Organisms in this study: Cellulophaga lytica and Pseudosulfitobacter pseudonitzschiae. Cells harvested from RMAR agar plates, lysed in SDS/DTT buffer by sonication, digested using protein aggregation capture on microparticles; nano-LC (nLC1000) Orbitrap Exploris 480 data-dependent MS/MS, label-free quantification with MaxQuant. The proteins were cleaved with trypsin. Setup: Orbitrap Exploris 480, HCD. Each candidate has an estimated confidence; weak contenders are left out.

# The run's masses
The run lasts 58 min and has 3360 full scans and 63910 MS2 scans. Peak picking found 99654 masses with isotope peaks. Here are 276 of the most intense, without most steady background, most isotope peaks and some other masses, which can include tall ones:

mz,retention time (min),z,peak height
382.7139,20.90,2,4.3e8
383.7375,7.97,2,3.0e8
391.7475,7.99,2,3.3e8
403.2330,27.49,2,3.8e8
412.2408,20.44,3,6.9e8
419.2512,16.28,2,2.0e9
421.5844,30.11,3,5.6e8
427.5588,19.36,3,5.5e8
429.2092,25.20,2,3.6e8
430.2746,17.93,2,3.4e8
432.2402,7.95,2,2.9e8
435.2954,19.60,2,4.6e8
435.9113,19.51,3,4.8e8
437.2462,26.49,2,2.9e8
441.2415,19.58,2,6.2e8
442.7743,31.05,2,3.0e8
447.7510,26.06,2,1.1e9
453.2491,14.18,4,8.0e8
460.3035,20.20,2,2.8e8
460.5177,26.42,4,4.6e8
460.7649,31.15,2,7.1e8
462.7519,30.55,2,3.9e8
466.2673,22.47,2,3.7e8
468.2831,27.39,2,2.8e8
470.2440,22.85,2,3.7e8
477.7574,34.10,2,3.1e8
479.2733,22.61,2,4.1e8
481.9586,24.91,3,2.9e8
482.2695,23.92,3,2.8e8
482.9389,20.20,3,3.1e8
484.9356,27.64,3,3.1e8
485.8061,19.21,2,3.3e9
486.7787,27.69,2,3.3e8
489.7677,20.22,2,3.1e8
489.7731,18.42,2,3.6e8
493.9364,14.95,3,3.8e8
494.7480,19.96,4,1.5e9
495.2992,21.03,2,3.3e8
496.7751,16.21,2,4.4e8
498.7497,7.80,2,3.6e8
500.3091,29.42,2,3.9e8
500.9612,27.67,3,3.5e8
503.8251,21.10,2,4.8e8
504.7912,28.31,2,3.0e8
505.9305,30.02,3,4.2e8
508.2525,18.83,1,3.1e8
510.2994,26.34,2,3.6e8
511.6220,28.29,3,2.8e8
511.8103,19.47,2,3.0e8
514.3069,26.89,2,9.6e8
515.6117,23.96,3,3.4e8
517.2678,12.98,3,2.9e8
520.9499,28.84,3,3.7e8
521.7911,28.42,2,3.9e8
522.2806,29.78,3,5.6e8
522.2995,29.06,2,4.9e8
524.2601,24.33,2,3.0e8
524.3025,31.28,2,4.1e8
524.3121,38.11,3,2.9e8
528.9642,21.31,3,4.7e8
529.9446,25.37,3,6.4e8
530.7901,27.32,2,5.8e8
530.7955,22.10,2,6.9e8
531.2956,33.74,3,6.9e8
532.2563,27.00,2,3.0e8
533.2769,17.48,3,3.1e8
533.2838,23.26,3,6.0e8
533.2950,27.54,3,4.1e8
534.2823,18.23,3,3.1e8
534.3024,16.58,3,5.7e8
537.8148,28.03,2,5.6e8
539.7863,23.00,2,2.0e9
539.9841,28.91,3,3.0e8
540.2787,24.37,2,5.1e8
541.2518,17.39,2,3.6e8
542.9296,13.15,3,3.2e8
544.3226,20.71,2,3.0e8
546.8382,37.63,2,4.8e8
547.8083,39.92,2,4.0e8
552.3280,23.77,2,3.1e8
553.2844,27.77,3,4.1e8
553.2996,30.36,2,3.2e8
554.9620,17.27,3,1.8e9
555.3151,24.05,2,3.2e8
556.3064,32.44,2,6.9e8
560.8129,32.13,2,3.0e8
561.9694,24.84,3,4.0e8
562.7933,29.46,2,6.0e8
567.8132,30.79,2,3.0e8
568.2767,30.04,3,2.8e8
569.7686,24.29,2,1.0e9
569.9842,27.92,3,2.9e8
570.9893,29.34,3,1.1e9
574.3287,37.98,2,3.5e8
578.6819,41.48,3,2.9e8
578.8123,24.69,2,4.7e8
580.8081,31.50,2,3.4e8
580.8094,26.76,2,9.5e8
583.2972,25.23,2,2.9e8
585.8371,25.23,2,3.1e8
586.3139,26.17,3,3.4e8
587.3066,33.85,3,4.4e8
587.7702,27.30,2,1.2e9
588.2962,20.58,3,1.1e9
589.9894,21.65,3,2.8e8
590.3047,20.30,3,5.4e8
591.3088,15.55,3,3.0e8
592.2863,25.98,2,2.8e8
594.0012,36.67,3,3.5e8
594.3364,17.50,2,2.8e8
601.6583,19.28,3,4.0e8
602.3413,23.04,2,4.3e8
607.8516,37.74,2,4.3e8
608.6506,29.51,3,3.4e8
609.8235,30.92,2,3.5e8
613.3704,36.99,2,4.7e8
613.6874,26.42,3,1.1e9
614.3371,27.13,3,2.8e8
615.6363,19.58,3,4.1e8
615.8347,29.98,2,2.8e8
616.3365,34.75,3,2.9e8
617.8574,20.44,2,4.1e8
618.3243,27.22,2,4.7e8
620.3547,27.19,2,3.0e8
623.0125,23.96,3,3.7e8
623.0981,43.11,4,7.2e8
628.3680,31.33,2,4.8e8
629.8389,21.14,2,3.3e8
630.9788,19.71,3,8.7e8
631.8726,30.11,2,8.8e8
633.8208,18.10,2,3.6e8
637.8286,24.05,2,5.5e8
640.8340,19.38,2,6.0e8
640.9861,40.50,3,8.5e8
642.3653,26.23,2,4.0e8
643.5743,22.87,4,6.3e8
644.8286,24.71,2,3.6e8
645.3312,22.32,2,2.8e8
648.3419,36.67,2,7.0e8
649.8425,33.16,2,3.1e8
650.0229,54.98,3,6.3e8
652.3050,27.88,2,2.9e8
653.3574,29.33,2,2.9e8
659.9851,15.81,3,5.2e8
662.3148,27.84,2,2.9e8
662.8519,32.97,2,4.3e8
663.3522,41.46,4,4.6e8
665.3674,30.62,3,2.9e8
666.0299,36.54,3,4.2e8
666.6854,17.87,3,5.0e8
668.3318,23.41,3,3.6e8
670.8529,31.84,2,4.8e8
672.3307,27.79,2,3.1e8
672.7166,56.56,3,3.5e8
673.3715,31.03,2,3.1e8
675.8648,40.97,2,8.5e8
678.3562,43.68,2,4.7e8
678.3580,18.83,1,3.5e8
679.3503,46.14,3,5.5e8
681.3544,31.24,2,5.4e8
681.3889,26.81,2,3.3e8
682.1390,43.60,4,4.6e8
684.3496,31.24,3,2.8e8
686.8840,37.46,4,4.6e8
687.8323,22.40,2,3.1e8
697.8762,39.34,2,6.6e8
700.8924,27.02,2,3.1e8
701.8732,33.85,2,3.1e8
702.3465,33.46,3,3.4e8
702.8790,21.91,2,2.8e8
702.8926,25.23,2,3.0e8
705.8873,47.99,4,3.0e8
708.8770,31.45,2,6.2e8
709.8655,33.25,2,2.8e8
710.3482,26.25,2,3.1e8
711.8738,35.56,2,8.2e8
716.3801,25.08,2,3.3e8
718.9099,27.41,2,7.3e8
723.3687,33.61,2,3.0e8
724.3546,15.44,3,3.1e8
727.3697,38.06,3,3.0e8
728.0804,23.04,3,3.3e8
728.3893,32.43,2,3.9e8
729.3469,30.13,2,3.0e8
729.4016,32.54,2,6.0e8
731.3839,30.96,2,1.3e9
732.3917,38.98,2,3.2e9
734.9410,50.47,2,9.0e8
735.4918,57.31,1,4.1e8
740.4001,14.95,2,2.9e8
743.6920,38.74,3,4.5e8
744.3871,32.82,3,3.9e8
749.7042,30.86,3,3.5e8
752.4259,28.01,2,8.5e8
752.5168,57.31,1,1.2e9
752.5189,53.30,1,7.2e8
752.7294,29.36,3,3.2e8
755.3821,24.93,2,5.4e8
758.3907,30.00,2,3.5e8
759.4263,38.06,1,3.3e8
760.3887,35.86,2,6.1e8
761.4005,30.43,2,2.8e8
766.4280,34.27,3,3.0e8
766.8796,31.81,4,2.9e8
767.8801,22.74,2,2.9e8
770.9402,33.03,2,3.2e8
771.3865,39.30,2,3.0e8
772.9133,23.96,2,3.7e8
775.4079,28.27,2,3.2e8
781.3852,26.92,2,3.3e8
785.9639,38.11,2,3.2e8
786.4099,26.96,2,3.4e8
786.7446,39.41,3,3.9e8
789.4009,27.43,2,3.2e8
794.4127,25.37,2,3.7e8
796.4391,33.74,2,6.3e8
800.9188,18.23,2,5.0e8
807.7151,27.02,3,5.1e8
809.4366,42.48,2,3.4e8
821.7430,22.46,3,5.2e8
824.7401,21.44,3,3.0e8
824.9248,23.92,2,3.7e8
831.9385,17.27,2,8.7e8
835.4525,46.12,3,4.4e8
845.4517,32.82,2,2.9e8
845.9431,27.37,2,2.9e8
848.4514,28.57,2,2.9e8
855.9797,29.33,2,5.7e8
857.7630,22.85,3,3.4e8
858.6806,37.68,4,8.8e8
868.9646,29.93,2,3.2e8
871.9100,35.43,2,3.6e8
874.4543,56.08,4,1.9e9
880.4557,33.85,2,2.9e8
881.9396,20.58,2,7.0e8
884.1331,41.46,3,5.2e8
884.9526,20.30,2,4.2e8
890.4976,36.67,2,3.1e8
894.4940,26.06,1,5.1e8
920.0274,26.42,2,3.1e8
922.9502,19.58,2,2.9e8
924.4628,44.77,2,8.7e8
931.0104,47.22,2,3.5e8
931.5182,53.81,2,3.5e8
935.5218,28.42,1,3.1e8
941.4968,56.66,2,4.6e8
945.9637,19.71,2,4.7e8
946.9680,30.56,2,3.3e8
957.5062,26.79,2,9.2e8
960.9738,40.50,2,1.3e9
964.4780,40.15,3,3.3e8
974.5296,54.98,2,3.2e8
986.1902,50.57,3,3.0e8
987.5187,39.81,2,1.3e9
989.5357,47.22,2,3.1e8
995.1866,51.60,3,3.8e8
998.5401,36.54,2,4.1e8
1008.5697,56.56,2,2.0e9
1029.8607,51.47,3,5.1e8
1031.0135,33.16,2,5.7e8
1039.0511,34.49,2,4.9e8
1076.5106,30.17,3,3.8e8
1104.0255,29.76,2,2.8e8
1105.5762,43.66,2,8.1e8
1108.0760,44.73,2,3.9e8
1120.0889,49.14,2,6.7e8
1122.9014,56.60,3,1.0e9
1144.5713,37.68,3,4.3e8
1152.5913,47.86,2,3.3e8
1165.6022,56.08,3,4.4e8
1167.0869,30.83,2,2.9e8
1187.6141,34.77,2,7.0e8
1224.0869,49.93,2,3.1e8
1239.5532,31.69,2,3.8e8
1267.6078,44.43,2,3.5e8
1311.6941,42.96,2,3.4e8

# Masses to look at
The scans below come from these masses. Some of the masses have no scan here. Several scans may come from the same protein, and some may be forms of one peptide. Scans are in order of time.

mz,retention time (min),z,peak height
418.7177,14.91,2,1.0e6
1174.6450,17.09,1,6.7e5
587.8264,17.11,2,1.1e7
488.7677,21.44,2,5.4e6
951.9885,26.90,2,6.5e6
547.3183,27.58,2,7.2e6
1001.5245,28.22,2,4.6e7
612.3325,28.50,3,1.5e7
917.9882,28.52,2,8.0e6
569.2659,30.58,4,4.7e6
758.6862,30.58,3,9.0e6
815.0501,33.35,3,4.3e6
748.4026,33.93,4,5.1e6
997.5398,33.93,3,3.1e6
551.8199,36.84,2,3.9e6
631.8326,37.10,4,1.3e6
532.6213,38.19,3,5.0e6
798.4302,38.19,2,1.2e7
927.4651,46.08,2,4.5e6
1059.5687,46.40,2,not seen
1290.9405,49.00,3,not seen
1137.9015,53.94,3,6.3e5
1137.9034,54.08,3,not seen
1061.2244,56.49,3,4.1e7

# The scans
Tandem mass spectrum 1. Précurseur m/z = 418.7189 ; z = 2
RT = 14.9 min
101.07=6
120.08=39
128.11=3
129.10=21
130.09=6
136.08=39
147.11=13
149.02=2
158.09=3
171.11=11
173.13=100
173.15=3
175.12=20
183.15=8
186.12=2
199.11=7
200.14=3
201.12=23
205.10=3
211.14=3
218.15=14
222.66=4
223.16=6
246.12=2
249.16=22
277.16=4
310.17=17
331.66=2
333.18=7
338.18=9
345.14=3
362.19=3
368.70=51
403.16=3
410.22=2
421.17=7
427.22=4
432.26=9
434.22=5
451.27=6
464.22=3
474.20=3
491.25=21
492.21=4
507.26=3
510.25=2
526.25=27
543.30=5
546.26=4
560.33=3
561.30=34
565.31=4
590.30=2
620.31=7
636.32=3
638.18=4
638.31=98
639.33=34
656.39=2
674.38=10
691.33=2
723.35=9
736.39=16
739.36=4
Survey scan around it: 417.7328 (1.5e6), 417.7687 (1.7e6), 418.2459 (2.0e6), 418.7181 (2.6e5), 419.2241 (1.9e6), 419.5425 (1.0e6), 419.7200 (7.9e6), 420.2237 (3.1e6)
Ions assigned: 101.07 immonium Q, 120.08 immonium F, 158.09 y1-17, 173.13 a2, 175.12 y1, 201.12 b2, 345.14 int SEQ, 492.21 int SEQF, 507.26 y4, 636.32 y5, 723.35 y6
Sequence: LSEQFGR - 40%; else none of these - 60%
From: TonB-dependent receptor plug (Celly_0665, F0RB98), if the peptide is right
Further peaks fit a co-eluting peptide: TPLSEYK, charge 2, m/z 419.22; its peaks: 147.11 y1, 199.11 b2, 310.17 y2, 526.25 y4, 639.33 y5, 691.33 b6, 736.39 y6

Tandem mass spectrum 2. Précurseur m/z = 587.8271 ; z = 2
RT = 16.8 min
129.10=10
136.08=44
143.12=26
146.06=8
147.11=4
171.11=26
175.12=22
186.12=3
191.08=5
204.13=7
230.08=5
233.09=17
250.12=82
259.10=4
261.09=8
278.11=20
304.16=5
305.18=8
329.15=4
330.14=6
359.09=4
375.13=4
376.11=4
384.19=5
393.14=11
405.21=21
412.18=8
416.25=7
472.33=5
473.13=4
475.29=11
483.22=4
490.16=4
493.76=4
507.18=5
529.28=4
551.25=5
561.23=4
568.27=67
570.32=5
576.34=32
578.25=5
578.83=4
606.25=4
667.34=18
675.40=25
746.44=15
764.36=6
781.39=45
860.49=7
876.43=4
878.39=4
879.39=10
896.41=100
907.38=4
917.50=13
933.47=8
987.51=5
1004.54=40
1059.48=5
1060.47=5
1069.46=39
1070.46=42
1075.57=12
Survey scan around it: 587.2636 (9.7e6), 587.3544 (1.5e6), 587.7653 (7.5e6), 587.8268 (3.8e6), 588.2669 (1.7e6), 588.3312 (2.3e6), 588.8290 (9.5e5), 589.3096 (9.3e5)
Ions assigned: 129.10 y1-18, 143.12 a2, 147.11 y1, 171.11 b2, 186.12 y2-18, 204.13 y2, 259.10 int SGN, 305.18 y3, 330.14 int ASGN, 412.18 b5-17, 475.29 y5, 483.22 b6-17, 529.28 y12-18^2, 576.34 y6, 675.40 y7, 746.44 y8, 860.49 y9, 917.50 y10, 987.51 y11-17, 1004.54 y11, 1075.57 y12
Sequence: VASGNAVTGLTGK - 99%
From: TonB-dependent receptor plug (Celly_0665, F0RB98)
Further peaks fit a co-eluting peptide: NYDNVYTER, charge 2, m/z 587.26; its peaks: 175.12 y1, 278.11 b2, 304.16 y2, 393.14 b3, 405.21 y3, 507.18 b4, 568.27 y4, 606.25 b5, 667.34 y5, 781.39 y6, 896.41 y7, 1059.48 y8

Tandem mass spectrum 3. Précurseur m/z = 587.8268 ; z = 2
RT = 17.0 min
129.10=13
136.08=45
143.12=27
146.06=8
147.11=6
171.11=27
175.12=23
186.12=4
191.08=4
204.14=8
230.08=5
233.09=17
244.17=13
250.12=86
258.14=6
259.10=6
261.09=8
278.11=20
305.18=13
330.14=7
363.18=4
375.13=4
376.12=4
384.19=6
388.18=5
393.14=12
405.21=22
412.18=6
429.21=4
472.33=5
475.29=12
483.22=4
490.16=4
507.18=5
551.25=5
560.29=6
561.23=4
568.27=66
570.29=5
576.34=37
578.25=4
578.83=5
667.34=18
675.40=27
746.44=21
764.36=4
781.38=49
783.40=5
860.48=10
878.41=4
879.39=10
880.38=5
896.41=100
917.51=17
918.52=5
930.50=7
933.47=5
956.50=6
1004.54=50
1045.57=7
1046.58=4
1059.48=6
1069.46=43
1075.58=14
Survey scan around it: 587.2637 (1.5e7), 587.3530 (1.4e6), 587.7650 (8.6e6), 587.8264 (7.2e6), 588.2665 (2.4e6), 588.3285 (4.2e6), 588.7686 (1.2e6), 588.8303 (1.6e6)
The same precursor as scan 2 and at about the same time. Recurring here: scan 2's y5, y6, y7, y8, y9, y10, y11 and y12.
Ions assigned: 129.10 y1-18, 143.12 a2, 147.11 y1, 171.11 b2, 186.12 y2-18, 204.14 y2, 258.14 b3, 259.10 int SGN, 305.18 y3, 330.14 int ASGN, 412.18 b5-17, 429.21 b5, 475.29 y5, 483.22 b6-17, 576.34 y6, 675.40 y7, 746.44 y8, 860.48 y9, 917.51 y10, 1004.54 y11, 1075.58 y12
Sequence: VASGNAVTGLTGK - 99%
From: TonB-dependent receptor plug (Celly_0665, F0RB98)
Further peaks fit a co-eluting peptide: NYDNVYTER, charge 2, m/z 587.26; its peaks: 175.12 y1, 278.11 b2, 393.14 b3, 405.21 y3, 568.27 y4, 667.34 y5, 781.38 y6, 896.41 y7, 1059.48 y8

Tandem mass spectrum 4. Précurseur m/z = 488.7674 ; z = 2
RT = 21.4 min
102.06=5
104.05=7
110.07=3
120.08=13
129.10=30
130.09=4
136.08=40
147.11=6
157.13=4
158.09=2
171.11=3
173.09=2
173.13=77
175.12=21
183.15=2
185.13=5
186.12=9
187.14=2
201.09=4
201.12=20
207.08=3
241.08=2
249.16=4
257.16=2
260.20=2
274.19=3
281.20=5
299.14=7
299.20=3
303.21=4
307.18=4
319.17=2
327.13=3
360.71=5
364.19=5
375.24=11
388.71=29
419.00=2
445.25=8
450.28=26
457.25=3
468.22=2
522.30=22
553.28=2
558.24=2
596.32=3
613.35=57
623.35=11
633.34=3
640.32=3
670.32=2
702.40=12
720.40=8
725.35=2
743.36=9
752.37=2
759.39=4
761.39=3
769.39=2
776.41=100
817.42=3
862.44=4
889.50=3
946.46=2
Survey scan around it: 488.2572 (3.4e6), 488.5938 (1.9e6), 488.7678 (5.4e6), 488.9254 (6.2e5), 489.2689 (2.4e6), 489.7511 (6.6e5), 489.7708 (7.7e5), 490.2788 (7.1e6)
Ions assigned: 120.08 immonium F, 136.08 immonium Y, 158.09 y1-17, 173.13 a2, 175.12 y1, 201.12 b2, 299.14 int YY-28, 303.21 y2, 307.18 y4^2, 327.13 int YY, 364.19 b3, 388.71 y5^2, 445.25 y6^2, 450.28 y3, 596.32 y4-17, 613.35 y4, 759.39 y5-17, 776.41 y5, 889.50 y6
Sequence: SLYYFKR - 99%
From: Transcriptional regulator, AraC family (Celly_0454, F0R9G7)

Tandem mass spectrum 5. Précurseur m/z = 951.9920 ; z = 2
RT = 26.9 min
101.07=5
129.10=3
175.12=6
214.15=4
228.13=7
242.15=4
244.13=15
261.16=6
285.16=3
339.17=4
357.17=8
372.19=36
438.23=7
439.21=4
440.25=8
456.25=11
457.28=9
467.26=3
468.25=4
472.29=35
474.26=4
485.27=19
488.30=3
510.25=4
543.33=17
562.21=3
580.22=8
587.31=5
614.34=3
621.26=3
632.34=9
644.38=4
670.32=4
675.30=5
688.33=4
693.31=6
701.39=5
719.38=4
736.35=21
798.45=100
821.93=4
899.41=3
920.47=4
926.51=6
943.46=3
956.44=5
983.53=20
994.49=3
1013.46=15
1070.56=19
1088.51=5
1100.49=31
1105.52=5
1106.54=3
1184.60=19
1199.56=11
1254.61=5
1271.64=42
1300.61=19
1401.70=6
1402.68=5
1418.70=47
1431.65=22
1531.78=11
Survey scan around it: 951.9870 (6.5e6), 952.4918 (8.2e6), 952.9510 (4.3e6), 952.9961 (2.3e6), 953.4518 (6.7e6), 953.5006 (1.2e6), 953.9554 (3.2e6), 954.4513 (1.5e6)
Ions assigned: 101.07 immonium Q, 175.12 y1, 214.15 int QI-28, 228.13 int VQ, 242.15 int QI, 244.13 b3, 285.16 int GVQ, 372.19 b4, 457.28 a5, 467.26 b5-18, 468.25 b5-17, 472.29 y4, 485.27 b5, 543.33 y5, 614.34 b6-18, 632.34 b6, 701.39 y7, 719.38 b7, 798.45 y8, 926.51 y9, 983.53 y10, 1070.56 y11, 1088.51 b11-17, 1105.52 b11, 1184.60 y12, 1254.61 y13-17, 1271.64 y13, 1418.70 y14, 1531.78 y15
Sequence: SGVQIFSNSGQPGTAPTVR - 99%
From: TonB-dependent receptor plug (Celly_0665, F0RB98)

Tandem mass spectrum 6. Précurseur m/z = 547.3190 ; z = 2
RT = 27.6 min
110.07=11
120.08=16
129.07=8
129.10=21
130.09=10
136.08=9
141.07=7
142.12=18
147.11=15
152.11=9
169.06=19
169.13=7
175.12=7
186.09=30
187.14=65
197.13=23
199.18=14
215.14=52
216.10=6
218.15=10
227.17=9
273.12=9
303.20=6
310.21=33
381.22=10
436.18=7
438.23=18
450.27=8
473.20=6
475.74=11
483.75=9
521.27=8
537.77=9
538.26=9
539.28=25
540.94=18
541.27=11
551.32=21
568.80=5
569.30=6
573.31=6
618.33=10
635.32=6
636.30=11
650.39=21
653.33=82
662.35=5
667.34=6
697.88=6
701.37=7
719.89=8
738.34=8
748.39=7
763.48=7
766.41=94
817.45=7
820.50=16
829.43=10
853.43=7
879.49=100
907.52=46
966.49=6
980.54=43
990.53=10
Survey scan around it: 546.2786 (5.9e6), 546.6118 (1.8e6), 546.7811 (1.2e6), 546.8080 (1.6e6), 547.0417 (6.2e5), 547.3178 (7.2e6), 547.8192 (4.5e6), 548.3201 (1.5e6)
Ions assigned: 129.10 y1-18, 130.09 y1-17, 136.08 immonium Y, 147.11 y1, 187.14 a2, 197.13 b2-18, 199.18 int LL-28, 215.14 b2, 216.10 int NT, 218.15 y2, 227.17 int LL, 273.12 int NTG, 310.21 b3-18, 381.22 y3, 436.18 int NTGY, 438.23 y4, 521.27 y5-18, 539.28 y5, 635.32 y6-18, 636.30 y6-17, 653.33 y6, 766.41 y7, 879.49 y8, 980.54 y9
Sequence: LTLLNTGYAK - 99%
From: Transcriptional regulator, AraC family (Celly_0454, F0R9G7)

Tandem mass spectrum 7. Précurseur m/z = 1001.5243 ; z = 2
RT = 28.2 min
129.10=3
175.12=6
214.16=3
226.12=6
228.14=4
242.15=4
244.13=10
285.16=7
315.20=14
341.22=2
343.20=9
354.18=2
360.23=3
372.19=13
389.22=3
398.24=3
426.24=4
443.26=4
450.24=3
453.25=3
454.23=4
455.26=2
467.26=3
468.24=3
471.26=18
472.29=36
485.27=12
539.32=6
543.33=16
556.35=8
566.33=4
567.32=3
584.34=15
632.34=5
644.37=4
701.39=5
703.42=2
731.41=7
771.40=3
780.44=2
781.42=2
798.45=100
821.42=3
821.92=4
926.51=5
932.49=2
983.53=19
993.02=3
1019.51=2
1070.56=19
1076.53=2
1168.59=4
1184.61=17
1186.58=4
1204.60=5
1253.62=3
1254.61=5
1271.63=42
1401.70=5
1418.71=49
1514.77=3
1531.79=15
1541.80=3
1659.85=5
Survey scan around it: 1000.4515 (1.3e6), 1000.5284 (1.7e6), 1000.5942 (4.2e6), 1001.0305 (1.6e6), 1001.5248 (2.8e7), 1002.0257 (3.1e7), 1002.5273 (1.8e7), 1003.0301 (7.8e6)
Relative to scan 5, the neutral mass is about 99.06 Da heavier. The peaks in common include scan 5's y8, y9, y10, y11, y12, y13, y14 and y15. Moved by the same mass: that scan's b3 to 343.20 (b4 here), b4 to 471.26 (b5 here), b5 to 584.34 (b6 here), b6 to 731.41 (b7 here), b11 to 1204.60 (b12 here).
Ions assigned: 175.12 y1, 214.16 int QI-28, 226.12 b3-18, 228.14 int VQ, 242.15 int QI, 244.13 b3, 285.16 int GVQ, 315.20 a4, 341.22 int VQI, 343.20 b4, 372.19 int SGVQ, 389.22 int QIF, 398.24 int GVQI, 443.26 a5, 453.25 b5-18, 454.23 b5-17, 455.26 y4-17, 471.26 b5, 472.29 y4, 543.33 y5, 556.35 a6, 566.33 b6-18, 567.32 b6-17, 584.34 b6, 644.37 y6, 701.39 y7, 703.42 a7, 731.41 b7, 780.44 y8-18, 781.42 y8-17, 798.45 y8, 821.42 y16-18^2, 821.92 y16-17^2, 926.51 y9, 932.49 b9, 983.53 y10, 993.02 p-17^2, 1019.51 b10, 1070.56 y11, 1076.53 b11, 1184.61 y12, 1186.58 b12-18, 1204.60 b12, 1253.62 y13-18, 1254.61 y13-17, 1271.63 y13, 1418.71 y14, 1514.77 y15-17, 1531.79 y15, 1659.85 y16
Sequence: VSGVQIFSNSGQPGTAPTVR - 99%
From: TonB-dependent receptor plug (Celly_0665, F0RB98)

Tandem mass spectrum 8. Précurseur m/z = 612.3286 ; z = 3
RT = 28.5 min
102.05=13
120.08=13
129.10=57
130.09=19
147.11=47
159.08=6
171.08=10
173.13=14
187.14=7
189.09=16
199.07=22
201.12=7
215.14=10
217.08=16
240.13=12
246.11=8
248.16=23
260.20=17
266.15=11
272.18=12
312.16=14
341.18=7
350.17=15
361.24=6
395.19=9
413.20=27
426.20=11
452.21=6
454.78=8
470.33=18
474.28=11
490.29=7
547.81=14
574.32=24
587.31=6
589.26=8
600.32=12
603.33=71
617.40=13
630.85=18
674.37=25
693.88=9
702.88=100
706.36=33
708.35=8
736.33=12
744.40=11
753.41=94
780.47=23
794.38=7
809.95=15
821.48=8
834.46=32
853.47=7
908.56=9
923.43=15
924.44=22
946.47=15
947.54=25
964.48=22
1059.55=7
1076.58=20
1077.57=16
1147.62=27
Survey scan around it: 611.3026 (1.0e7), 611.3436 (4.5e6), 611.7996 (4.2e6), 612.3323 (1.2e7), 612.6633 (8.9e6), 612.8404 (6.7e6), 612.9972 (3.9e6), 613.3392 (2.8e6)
Ions assigned: 102.05 a1, 129.10 y1-18, 130.09 y1-17, 147.11 y1, 159.08 int TG, 173.13 int SL-28, 187.14 int LT-28, 189.09 a2, 199.07 b2-18, 201.12 int SL, 215.14 int LT, 217.08 b2, 246.11 int TGS, 248.16 y2, 312.16 b3-18, 361.24 y3, 413.20 b4-18, 474.28 y8^2, 490.29 y4, 574.32 y10^2, 630.85 y11^2, 674.37 y12^2, 693.88 y13-18^2, 702.88 y13^2, 706.36 y6, 744.40 y14-18^2, 753.41 y14^2, 809.95 y15^2, 834.46 y7, 853.47 y16^2, 947.54 y8, 1059.55 y9-17, 1076.58 y9, 1147.62 y10
Sequence: ESLTGSIAEIKSEEITK - 99%
From: TonB-dependent receptor plug (Celly_0665, F0RB98)

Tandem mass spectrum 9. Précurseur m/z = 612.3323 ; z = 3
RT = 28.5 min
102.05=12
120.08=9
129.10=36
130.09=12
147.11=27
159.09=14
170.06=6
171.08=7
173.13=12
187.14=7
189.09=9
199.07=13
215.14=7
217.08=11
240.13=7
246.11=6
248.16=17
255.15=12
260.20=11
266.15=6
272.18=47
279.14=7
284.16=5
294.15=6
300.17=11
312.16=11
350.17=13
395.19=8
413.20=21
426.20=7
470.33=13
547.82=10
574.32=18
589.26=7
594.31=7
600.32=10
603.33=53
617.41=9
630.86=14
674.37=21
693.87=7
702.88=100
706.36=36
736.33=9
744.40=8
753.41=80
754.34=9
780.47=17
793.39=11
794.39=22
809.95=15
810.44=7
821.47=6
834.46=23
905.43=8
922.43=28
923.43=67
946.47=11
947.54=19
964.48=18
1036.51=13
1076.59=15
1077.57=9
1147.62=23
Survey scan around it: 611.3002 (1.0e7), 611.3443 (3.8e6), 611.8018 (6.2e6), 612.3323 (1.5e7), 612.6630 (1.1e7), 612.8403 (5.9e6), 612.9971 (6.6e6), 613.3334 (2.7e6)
The same precursor as scan 8 and at about the same time. The peaks in common include scan 8's y9, y10, y10^2, y11^2, y12^2, y13^2, y14^2 and y15^2.
Ions assigned: 102.05 a1, 129.10 y1-18, 130.09 y1-17, 147.11 y1, 187.14 int LT-28, 189.09 a2, 199.07 b2-18, 215.14 int LT, 217.08 b2, 246.11 int TGS, 248.16 y2, 312.16 b3-18, 413.20 b4-18, 574.32 y10^2, 630.86 y11^2, 674.37 y12^2, 693.87 y13-18^2, 702.88 y13^2, 706.36 y6, 744.40 y14-18^2, 753.41 y14^2, 809.95 y15^2, 834.46 y7, 947.54 y8, 1076.59 y9, 1147.62 y10
Sequence: ESLTGSIAEIKSEEITK - 90%
From: TonB-dependent receptor plug (Celly_0665, F0RB98)

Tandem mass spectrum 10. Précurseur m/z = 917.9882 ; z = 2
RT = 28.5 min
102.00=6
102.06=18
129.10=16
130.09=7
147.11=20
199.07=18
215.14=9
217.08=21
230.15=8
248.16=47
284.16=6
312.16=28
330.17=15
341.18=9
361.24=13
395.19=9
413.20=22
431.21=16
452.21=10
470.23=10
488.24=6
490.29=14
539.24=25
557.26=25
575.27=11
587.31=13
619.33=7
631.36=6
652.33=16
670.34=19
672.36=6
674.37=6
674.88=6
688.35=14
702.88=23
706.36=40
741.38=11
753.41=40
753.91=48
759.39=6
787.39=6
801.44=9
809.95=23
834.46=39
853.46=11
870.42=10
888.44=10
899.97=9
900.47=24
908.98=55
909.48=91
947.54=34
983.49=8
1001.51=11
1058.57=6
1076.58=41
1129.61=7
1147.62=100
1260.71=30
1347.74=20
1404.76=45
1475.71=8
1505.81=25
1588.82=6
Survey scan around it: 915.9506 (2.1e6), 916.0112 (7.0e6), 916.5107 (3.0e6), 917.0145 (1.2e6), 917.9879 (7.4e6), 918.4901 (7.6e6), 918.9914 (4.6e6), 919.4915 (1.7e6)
The same neutral mass as scan 8, at another charge and at about the same time. Shared peaks include scan 8's y8, y9, y10, y12^2, y13^2, y14^2, y15^2 and y16^2.
Ions assigned: 102.06 a1, 129.10 y1-18, 130.09 y1-17, 147.11 y1, 199.07 b2-18, 215.14 int LT, 217.08 b2, 230.15 y2-18, 248.16 y2, 312.16 b3-18, 330.17 b3, 361.24 y3, 413.20 b4-18, 431.21 b4, 470.23 b5-18, 488.24 b5, 490.29 y4, 557.26 b6-18, 575.27 b6, 619.33 y5, 670.34 b7-18, 674.37 y12^2, 674.88 y12^2 M+1, 688.35 b7, 702.88 y13^2, 706.36 y6, 741.38 b8-18, 753.41 y14^2, 753.91 y14^2 M+1, 759.39 b8, 801.44 y15-17^2, 809.95 y15^2, 834.46 y7, 853.46 y16^2, 870.42 b9-18, 888.44 b9, 908.98 p-18^2, 909.48 p-18^2 M+1, 947.54 y8, 1001.51 b10, 1058.57 y9-18, 1076.58 y9, 1129.61 b11, 1147.62 y10, 1260.71 y11, 1347.74 y12, 1404.76 y13, 1505.81 y14
Sequence: ESLTGSIAEIKSEEITK - 99%
From: TonB-dependent receptor plug (Celly_0665, F0RB98)

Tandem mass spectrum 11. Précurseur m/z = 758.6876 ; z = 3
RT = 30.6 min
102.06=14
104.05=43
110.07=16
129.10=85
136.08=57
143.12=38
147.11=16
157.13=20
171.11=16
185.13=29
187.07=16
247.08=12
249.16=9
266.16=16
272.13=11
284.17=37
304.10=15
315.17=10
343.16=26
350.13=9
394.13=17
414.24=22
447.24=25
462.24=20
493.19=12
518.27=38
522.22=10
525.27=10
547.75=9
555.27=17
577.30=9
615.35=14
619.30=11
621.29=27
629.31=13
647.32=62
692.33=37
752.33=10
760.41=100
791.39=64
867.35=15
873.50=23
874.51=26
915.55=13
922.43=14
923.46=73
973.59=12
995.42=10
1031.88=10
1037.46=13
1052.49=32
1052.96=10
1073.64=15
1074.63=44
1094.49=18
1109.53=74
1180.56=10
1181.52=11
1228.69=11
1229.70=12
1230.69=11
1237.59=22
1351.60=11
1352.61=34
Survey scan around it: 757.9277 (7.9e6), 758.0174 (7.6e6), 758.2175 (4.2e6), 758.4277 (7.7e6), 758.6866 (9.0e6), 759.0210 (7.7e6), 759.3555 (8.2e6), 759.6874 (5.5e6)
Ions assigned: 102.06 immonium E, 104.05 immonium M, 110.07 immonium H, 129.10 y1-18, 136.08 immonium Y, 143.12 a2, 147.11 y1, 171.11 b2, 187.07 int GE, 247.08 int MD, 266.16 y2-18, 284.17 y2, 304.10 int MDG, 350.13 int GEY, 394.13 int DYD, 414.24 b4, 447.24 y3, 462.24 y7^2, 493.19 int DYDV, 518.27 y4, 522.22 int KDYD, 547.75 b10^2, 555.27 y9^2, 577.30 b5, 619.30 y11^2, 629.31 y5-18, 647.32 y5, 692.33 b6, 760.41 y6, 791.39 b7, 922.43 b8, 923.46 y7, 1037.46 b9, 1094.49 b10, 1109.53 y9, 1180.56 y10, 1237.59 y11, 1352.61 y12
Sequence: AVKDYDVMDGAGEYLEAYHK - 99%
From: TonB-dependent receptor plug (Celly_0665, F0RB98)

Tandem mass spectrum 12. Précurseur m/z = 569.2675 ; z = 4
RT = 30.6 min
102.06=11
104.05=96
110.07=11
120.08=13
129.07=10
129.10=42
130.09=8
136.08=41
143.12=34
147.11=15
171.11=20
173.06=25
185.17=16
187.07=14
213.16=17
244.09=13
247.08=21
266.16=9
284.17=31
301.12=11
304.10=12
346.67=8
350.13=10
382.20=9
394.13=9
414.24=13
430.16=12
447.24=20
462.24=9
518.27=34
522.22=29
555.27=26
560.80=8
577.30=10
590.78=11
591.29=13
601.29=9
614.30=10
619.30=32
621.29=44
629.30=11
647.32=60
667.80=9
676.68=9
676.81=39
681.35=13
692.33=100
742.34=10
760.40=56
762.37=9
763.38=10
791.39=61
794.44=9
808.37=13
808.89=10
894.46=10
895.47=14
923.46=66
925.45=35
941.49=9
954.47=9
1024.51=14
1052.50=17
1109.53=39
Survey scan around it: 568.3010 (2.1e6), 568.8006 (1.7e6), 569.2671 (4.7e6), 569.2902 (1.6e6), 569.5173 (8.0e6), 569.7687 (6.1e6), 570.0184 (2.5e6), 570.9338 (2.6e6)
The same neutral mass as scan 11, in a different charge state and at about the same time. Shared peaks include that scan's y4, y5, y6, y7, y7^2, y9, y9^2 and y11^2.
Ions assigned: 102.06 immonium E, 104.05 immonium M, 110.07 immonium H, 129.07 int GA, 129.10 y1-18, 130.09 y1-17, 136.08 immonium Y, 143.12 a2, 147.11 y1, 171.11 b2, 173.06 int DG, 187.07 int GE, 244.09 int DGA, 247.08 int MD, 266.16 y2-18, 284.17 y2, 304.10 int MDG, 346.67 b6^2, 350.13 int GEY, 394.13 int DYD, 414.24 b4, 447.24 y3, 462.24 y7^2, 518.27 y4, 522.22 int KDYD, 555.27 y9^2, 577.30 b5, 590.78 y10^2, 591.29 y10^2 M+1, 619.30 y11^2, 629.30 y5-18, 647.32 y5, 667.80 y12-18^2, 676.81 y12^2, 692.33 b6, 742.34 y13^2, 760.40 y6, 791.39 b7, 923.46 y7, 1052.50 y8, 1109.53 y9
Sequence: AVKDYDVMDGAGEYLEAYHK - 99%
From: TonB-dependent receptor plug (Celly_0665, F0RB98)

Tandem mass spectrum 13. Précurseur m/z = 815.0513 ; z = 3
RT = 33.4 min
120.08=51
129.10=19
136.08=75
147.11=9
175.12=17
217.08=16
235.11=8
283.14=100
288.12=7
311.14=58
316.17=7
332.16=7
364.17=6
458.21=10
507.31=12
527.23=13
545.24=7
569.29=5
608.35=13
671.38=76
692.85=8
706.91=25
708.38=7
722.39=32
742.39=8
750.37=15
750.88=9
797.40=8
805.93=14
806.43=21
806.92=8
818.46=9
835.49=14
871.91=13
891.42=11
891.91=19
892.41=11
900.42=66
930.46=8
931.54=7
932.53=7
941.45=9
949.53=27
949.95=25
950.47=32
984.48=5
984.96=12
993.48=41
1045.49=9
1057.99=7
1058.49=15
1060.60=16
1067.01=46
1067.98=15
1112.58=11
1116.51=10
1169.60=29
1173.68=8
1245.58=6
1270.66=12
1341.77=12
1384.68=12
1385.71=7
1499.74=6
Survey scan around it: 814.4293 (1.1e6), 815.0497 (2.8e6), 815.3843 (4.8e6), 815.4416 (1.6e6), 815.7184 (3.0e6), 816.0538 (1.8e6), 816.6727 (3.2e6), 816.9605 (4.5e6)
Ions assigned: 120.08 immonium F, 136.08 immonium Y, 175.12 y1, 235.11 int FS, 283.14 a2, 311.14 b2, 458.21 b3, 507.31 y4, 527.23 b4-18, 545.24 b4, 608.35 y5, 692.85 y12^2, 722.39 y6, 750.37 y13^2, 818.46 y7-17, 835.49 y7, 871.91 y15^2, 891.42 y16-18^2, 891.91 y16-17^2, 900.42 y16^2, 941.45 y17-17^2, 949.53 y8, 949.95 y17^2, 984.48 y18-18^2, 984.96 y18-17^2, 993.48 y18^2, 1057.99 y19-18^2, 1058.49 y19-17^2, 1067.01 y19^2, 1112.58 y9, 1169.60 y10, 1270.66 y11, 1384.68 y12, 1499.74 y13
Sequence: YFFSVGNEDNTGYNINTGFKR - 99%
From: TonB-dependent receptor plug (Celly_0665, F0RB98)

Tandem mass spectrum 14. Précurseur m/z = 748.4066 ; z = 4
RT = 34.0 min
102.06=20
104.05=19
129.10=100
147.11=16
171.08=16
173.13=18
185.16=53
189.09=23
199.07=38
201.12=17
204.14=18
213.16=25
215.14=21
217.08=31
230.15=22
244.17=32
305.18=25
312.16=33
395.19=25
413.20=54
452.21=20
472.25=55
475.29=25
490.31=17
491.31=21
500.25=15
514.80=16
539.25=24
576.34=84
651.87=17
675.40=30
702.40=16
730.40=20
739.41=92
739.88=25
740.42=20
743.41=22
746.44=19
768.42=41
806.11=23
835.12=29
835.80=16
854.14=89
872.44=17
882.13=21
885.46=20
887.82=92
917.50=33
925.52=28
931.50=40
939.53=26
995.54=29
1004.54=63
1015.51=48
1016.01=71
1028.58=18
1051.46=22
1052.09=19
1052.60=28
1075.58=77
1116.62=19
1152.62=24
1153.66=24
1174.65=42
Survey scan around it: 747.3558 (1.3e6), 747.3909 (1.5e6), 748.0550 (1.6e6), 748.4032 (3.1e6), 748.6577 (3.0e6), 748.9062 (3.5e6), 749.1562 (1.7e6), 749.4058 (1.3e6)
Compared with scan 8, this peptide measures about 1155.63 Da heavier. Shared peaks include scan 8's b2 and y1. Shifted by that mass, divided by the ion's charge: that scan's y8^2 to 1052.09 (y21^2 here).
Ions assigned: 102.06 a1, 129.10 y1-18, 147.11 y1, 189.09 a2, 199.07 b2-18, 201.12 y4-17^2, 204.14 y2, 215.14 int LT, 217.08 b2, 230.15 int TK, 305.18 y3, 312.16 b3-18, 413.20 b4-18, 475.29 y5, 576.34 y6, 651.87 y14^2, 675.40 y7, 702.40 y15^2, 746.44 y8, 768.42 y23^3, 806.11 y24^3, 835.12 y25^3, 854.14 y26^3, 887.82 y27^3, 917.50 y10, 925.52 y28^3, 931.50 y19^2, 995.54 y20^2, 1004.54 y11, 1052.09 y21^2, 1075.58 y12, 1116.62 y22^2, 1174.65 y13
Sequence: ESLTGSIAEIKSEEITKVASGNAVTGLTGK - 99%
From: TonB-dependent receptor plug (Celly_0665, F0RB98)

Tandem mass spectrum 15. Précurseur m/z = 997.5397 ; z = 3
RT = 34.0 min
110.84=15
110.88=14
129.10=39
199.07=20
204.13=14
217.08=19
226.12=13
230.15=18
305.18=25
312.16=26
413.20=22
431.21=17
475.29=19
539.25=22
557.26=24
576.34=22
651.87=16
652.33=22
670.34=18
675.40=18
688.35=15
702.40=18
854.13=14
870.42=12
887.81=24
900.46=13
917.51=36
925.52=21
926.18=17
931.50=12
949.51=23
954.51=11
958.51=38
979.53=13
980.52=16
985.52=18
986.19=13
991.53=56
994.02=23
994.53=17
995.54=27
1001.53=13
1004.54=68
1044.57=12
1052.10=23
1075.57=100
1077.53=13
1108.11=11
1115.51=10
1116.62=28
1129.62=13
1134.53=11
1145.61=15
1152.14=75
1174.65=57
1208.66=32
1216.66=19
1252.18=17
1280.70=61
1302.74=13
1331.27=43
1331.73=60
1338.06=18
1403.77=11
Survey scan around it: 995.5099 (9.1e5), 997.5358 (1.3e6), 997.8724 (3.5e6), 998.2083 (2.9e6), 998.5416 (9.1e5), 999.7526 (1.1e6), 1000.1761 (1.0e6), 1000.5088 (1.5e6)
The same neutral mass as scan 14, in a different charge state and at about the same time. Shared peaks include that scan's y14^2, y15^2, y19^2, y20^2, y21^2, y22^2, y27^3 and y28^3.
Ions assigned: 129.10 y1-18, 199.07 b2-18, 204.13 y2, 217.08 b2, 230.15 int TK, 305.18 y3, 312.16 b3-18, 413.20 b4-18, 431.21 b4, 475.29 y5, 557.26 b6-18, 576.34 y6, 651.87 y14^2, 670.34 b7-18, 675.40 y7, 688.35 b7, 702.40 y15^2, 870.42 b9-18, 887.81 y27^3, 900.46 b17-17^2, 917.51 y10, 925.52 y28^3, 931.50 y19^2, 949.51 b18-18^2, 958.51 b18^2, 985.52 b19-17^2, 991.53 p-18^3, 995.54 y20^2, 1001.53 b10, 1004.54 y11, 1052.10 y21^2, 1075.57 y12, 1108.11 y22-17^2, 1116.62 y22^2, 1129.62 b11, 1152.14 y23^2, 1174.65 y13, 1208.66 y24^2, 1216.66 b12, 1252.18 y25^2, 1280.70 y26^2, 1302.74 y14, 1403.77 y15
Sequence: ESLTGSIAEIKSEEITKVASGNAVTGLTGK - 99%
From: TonB-dependent receptor plug (Celly_0665, F0RB98)

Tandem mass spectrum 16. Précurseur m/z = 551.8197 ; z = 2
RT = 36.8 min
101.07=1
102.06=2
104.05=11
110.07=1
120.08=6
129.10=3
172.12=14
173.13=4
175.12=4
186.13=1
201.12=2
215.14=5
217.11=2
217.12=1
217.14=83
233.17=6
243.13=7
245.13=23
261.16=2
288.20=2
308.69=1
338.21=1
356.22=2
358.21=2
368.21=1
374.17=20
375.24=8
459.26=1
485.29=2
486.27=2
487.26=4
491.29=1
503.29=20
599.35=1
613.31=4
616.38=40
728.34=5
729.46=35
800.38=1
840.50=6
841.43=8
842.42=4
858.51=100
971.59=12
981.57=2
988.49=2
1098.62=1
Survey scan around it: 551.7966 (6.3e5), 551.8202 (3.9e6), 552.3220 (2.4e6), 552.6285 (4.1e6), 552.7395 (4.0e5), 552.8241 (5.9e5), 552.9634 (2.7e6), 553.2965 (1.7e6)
Ions assigned: 101.07 immonium Q, 102.06 immonium E, 104.05 immonium M, 173.13 int SL-28, 175.12 y1, 201.12 int SL, 215.14 int IE-28, 217.14 a2, 243.13 int IE, 245.13 b2, 288.20 y2, 308.69 y5^2, 338.21 int IEI-18, 356.22 int IEI, 358.21 y3-17, 374.17 b3, 375.24 y3, 459.26 a4, 485.29 y4-18, 486.27 y4-17, 487.26 b4, 503.29 y4, 599.35 y5-17, 616.38 y5, 729.46 y6, 840.50 y7-18, 858.51 y7, 971.59 y8
Sequence: MIEILQSLR - 99%
From: Transcriptional regulator, AraC family (Celly_0454, F0R9G7)

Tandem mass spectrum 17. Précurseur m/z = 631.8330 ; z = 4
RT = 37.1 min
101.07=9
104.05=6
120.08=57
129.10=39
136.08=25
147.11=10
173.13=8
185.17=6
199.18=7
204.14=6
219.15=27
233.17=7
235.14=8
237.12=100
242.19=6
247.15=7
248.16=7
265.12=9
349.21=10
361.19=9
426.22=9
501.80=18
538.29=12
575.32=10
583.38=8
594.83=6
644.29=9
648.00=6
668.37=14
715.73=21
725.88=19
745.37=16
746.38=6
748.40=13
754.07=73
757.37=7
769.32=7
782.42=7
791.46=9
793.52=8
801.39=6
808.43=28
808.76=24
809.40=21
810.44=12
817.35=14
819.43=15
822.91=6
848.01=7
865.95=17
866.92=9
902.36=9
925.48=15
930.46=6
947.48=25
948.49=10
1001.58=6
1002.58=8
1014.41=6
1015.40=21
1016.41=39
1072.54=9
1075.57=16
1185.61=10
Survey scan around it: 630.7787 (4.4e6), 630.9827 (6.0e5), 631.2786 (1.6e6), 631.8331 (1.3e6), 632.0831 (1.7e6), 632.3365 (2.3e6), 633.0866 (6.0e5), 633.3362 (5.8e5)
Ions assigned: 101.07 immonium Q, 120.08 immonium F, 129.10 y1-18, 136.08 immonium Y, 147.11 y1, 237.12 a2, 242.19 int IK, 248.16 y2, 265.12 b2, 349.21 y3, 538.29 y9^2, 594.83 y10^2, 668.37 y11^2, 715.73 y18^3, 725.88 y12^2, 754.07 y19^3, 782.42 y13^2, 808.43 y20^3, 819.43 y7, 930.46 y8-17, 947.48 y8, 1075.57 y9
Sequence: TYDNRPTLLDFIKQNENLTTK - 99%
From: Transcriptional regulator, AraC family (Celly_0454, F0R9G7)
Further peaks fit a co-eluting peptide: LLKLDPIIQTGIRDGFVSMGHGR, charge 4, m/z 631.60; its peaks: 426.22 y4, 583.38 b5, 644.29 y6, 793.52 b7

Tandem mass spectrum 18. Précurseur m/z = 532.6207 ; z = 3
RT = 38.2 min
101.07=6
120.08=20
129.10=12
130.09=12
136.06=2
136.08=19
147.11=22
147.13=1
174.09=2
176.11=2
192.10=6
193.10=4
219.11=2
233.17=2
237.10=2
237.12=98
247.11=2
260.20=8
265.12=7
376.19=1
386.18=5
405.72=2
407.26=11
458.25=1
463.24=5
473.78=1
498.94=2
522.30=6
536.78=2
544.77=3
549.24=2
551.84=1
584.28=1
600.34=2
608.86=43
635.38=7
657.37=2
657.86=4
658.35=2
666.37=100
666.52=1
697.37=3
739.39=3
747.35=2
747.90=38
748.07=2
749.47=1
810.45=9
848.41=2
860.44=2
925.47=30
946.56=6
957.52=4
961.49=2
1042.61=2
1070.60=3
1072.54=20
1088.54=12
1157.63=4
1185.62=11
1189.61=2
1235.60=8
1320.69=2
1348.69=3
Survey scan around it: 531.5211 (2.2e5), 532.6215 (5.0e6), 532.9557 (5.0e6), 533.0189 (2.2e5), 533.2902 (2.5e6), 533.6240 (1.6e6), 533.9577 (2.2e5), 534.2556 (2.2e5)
Relative to scan 17, the neutral mass is about 928.46 Da lighter. Recurring here: scan 17's b2 and y1. Shifted by that mass, divided by the ion's charge: that scan's y20^3 to 498.94 (y12^3 here).
Ions assigned: 120.08 immonium F, 129.10 y1-18, 130.09 y1-17, 136.08 immonium Y, 147.11 y1, 237.12 a2, 247.11 b2-18, 260.20 y2, 265.12 b2, 376.19 int LDF, 386.18 int DNR, 407.26 y3, 473.78 y8^2, 498.94 y12^3, 522.30 y4, 549.24 int YDNR, 551.84 y9^2, 600.34 y10-17^2, 608.86 y10^2, 635.38 y5, 657.37 y11-18^2, 657.86 y11-17^2, 666.37 y11^2, 739.39 y12-17^2, 747.35 b6, 747.90 y12^2, 848.41 b7, 946.56 y8, 961.49 b8, 1189.61 b10
Sequence: TYDNRPTLLDFIK - 99%
From: Transcriptional regulator, AraC family (Celly_0454, F0R9G7)

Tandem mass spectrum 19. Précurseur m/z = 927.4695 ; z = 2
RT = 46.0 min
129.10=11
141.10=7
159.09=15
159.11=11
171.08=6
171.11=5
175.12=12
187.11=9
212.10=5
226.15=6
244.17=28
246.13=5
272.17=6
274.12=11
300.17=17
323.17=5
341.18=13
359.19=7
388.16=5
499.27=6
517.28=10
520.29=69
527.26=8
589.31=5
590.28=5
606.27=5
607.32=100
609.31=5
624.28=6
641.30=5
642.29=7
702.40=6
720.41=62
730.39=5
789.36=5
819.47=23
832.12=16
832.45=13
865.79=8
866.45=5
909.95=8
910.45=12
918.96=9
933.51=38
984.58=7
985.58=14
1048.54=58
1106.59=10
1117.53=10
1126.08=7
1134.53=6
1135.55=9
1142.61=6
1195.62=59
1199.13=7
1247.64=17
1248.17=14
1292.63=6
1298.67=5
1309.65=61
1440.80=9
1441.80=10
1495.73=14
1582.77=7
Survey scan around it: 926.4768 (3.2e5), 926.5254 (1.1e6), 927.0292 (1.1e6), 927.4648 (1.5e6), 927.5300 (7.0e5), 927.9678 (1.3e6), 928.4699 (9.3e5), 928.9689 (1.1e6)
Ions assigned: 159.09 immonium W, 171.11 b2, 175.12 y1, 244.17 a3, 246.13 int SW-28, 274.12 int SW, 341.18 b4-18, 359.19 b4, 388.16 int SWN, 520.29 y4, 527.26 b5-18, 589.31 y5-18, 607.32 y5, 641.30 b6-18, 642.29 b6-17, 702.40 y6-18, 720.41 y6, 789.36 b7-17, 819.47 y7, 933.51 y8, 1048.54 y9, 1134.53 b10, 1195.62 y10, 1292.63 y11-17, 1309.65 y11, 1495.73 y12, 1582.77 y13
Sequence: LGTSWNFDNVISPFTR - 99%
From: Transcriptional regulator, AraC family (Celly_0454, F0R9G7)

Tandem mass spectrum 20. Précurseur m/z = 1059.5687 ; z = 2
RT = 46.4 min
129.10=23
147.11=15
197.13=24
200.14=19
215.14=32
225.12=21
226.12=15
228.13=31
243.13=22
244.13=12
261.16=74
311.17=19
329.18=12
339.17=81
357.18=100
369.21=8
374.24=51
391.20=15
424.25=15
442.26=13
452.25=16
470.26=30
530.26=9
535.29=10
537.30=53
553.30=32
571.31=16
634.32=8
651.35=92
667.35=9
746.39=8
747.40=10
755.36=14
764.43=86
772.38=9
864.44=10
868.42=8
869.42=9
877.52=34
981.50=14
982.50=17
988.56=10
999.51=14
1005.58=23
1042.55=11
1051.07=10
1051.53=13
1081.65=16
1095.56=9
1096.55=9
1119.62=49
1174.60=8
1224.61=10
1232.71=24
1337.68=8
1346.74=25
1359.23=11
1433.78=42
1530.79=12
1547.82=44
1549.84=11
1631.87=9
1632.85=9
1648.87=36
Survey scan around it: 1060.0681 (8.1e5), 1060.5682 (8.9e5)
Ions assigned: 129.10 y1-18, 147.11 y1, 200.14 int IN-28, 215.14 a2, 225.12 b2-18, 228.13 int IN, 243.13 b2, 244.13 y2-17, 261.16 y2, 329.18 a3, 339.17 b3-18, 357.18 b3, 374.24 y3, 391.20 int LNY, 442.26 a4, 452.25 b4-18, 470.26 b4, 537.30 y4, 553.30 b5-18, 571.31 b5, 634.32 y5-17, 651.35 y5, 667.35 b6-18, 755.36 b7-17, 764.43 y6, 772.38 b7, 868.42 b8-18, 877.52 y7, 981.50 b9-18, 999.51 b9, 1005.58 y8, 1119.62 y9, 1232.71 y10, 1337.68 b12-17, 1346.74 y11, 1433.78 y12, 1530.79 y13-17, 1547.82 y13, 1648.87 y14
Sequence: EINLTNSNLNQILNYINK - 99%
From: Transcriptional regulator, AraC family (Celly_0454, F0R9G7)

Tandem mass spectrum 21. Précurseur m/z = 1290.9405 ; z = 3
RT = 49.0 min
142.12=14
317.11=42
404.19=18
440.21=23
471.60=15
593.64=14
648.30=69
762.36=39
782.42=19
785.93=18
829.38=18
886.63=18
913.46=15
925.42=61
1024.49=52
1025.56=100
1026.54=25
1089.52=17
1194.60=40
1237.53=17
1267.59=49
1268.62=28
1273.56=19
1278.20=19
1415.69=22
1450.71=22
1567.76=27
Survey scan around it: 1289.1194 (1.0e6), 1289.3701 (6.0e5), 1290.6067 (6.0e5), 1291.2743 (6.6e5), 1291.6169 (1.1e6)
Ions assigned: 317.11 b3, 404.19 y4, 648.30 y6, 762.36 y7, 829.38 b8, 913.46 y17^2, 925.42 y8, 1024.49 y9, 1194.60 y11, 1450.71 y14
Sequence: SNDIVENGTDEATAGINASANLFDGAQGLVYNPFGGDR selected as M+1 - 85%; else none of these - 15%
From: TonB-dependent receptor plug (Celly_0665, F0RB98)

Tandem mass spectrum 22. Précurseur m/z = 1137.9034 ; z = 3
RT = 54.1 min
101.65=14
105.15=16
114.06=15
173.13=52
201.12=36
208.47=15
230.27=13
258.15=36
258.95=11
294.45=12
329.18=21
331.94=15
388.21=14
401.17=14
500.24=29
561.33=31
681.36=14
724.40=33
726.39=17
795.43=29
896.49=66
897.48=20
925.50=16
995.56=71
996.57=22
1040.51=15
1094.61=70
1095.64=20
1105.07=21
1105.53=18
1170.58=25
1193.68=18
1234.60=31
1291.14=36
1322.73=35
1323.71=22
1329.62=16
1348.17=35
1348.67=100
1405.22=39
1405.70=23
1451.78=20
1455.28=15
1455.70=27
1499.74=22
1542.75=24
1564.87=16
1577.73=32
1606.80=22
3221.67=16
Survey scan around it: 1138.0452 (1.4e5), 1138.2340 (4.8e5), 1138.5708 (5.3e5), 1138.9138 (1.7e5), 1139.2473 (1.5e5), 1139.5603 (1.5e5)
Ions assigned: 173.13 a2, 201.12 b2, 258.15 b3, 329.18 b4, 561.33 y5, 724.40 y6, 726.39 y13^2, 795.43 y7, 896.49 y8, 995.56 y9, 1040.51 y19^2, 1094.61 y10, 1170.58 y21^2, 1193.68 y11, 1234.60 y22^2, 1291.14 y23^2, 1322.73 y12, 1348.17 y24^2, 1348.67 y24^2 M+1, 1451.78 y13, 1564.87 y14
Sequence: TVGASSTINLQMEEDAEALEEVVVTAYGTQKK - 99%
From: TonB-dependent receptor plug (Celly_0665, F0RB98)

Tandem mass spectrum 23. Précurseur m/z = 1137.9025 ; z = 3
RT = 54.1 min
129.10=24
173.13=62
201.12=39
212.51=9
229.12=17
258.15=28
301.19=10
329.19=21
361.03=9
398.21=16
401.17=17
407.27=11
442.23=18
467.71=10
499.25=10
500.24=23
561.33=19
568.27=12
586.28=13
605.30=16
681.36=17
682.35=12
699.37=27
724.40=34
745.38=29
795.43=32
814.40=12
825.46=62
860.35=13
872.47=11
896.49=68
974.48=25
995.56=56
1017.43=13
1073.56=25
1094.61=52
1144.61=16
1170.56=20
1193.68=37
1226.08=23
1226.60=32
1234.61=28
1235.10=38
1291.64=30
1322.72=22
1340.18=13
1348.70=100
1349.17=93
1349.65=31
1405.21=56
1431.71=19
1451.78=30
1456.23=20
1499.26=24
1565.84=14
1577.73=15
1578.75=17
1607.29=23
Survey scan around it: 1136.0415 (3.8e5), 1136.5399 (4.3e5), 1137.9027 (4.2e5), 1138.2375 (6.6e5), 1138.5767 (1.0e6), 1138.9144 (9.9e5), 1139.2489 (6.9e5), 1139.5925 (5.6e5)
Same precursor as scan 22 and at about the same time. The peaks in common include scan 22's y8, y9, y10, y11, y12, y13, y21^2 and y22^2.
Ions assigned: 129.10 y1-18, 173.13 a2, 201.12 b2, 229.12 int EV, 258.15 b3, 329.19 b4, 398.21 b5-18, 561.33 y5, 586.28 b7-18, 699.37 b8-18, 724.40 y6, 795.43 y7, 814.40 b9-17, 896.49 y8, 995.56 y9, 1094.61 y10, 1170.56 y21^2, 1193.68 y11, 1226.08 y22-17^2, 1234.61 y22^2, 1322.72 y12, 1451.78 y13
Sequence: TVGASSTINLQMEEDAEALEEVVVTAYGTQKK - 90%
From: TonB-dependent receptor plug (Celly_0665, F0RB98)

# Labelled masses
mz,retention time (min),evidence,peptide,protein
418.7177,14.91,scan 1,LSEQFGR (only a guess),"TonB-dependent receptor plug (F0RB98), if the peptide is right"
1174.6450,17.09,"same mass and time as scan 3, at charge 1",VASGNAVTGLTGK,TonB-dependent receptor plug (F0RB98)
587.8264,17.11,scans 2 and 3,VASGNAVTGLTGK,TonB-dependent receptor plug (F0RB98)
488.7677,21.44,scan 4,SLYYFKR,"Transcriptional regulator, AraC family (F0R9G7)"
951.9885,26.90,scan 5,SGVQIFSNSGQPGTAPTVR,TonB-dependent receptor plug (F0RB98)
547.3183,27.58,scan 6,LTLLNTGYAK,"Transcriptional regulator, AraC family (F0R9G7)"
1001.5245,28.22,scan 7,VSGVQIFSNSGQPGTAPTVR,TonB-dependent receptor plug (F0RB98)
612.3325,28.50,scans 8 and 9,ESLTGSIAEIKSEEITK,TonB-dependent receptor plug (F0RB98)
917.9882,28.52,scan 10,ESLTGSIAEIKSEEITK,TonB-dependent receptor plug (F0RB98)
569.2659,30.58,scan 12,AVKDYDVMDGAGEYLEAYHK,TonB-dependent receptor plug (F0RB98)
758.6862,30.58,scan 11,AVKDYDVMDGAGEYLEAYHK,TonB-dependent receptor plug (F0RB98)
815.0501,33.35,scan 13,YFFSVGNEDNTGYNINTGFKR,TonB-dependent receptor plug (F0RB98)
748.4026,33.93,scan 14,ESLTGSIAEIKSEEITKVASGNAVTGLTGK,TonB-dependent receptor plug (F0RB98)
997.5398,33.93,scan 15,ESLTGSIAEIKSEEITKVASGNAVTGLTGK,TonB-dependent receptor plug (F0RB98)
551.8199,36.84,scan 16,MIEILQSLR,"Transcriptional regulator, AraC family (F0R9G7)"
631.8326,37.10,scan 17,TYDNRPTLLDFIKQNENLTTK,"Transcriptional regulator, AraC family (F0R9G7)"
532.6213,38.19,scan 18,TYDNRPTLLDFIK,"Transcriptional regulator, AraC family (F0R9G7)"
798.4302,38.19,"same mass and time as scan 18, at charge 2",TYDNRPTLLDFIK,"Transcriptional regulator, AraC family (F0R9G7)"
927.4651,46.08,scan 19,LGTSWNFDNVISPFTR,"Transcriptional regulator, AraC family (F0R9G7)"
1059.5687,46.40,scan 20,EINLTNSNLNQILNYINK,"Transcriptional regulator, AraC family (F0R9G7)"
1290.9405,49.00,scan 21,SNDIVENGTDEATAGINASANLFDGAQGLVYNPFGGDR selected as M+1,TonB-dependent receptor plug (F0RB98)
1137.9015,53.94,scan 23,TVGASSTINLQMEEDAEALEEVVVTAYGTQKK,TonB-dependent receptor plug (F0RB98)
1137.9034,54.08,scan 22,TVGASSTINLQMEEDAEALEEVVVTAYGTQKK,TonB-dependent receptor plug (F0RB98)
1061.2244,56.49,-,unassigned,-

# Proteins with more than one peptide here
- Scans 2, 3, 5, 7, 8, 9, 10, 11, 12, 13, 14, 15, 21, 22 and 23: 9 peptides of TonB-dependent receptor plug (Celly_0665, F0RB98). These scans cover residues 84-165, 249-268, 272-309 and 358-378 of its 1062 residues. Scan 1 may belong here too.
- Scans 4, 6, 16, 17, 18, 19 and 20: 7 peptides of Transcriptional regulator, AraC family (Celly_0454, F0R9G7). These scans cover residues 1-35, 110-116, 133-153 and 178-195 of its 289 residues.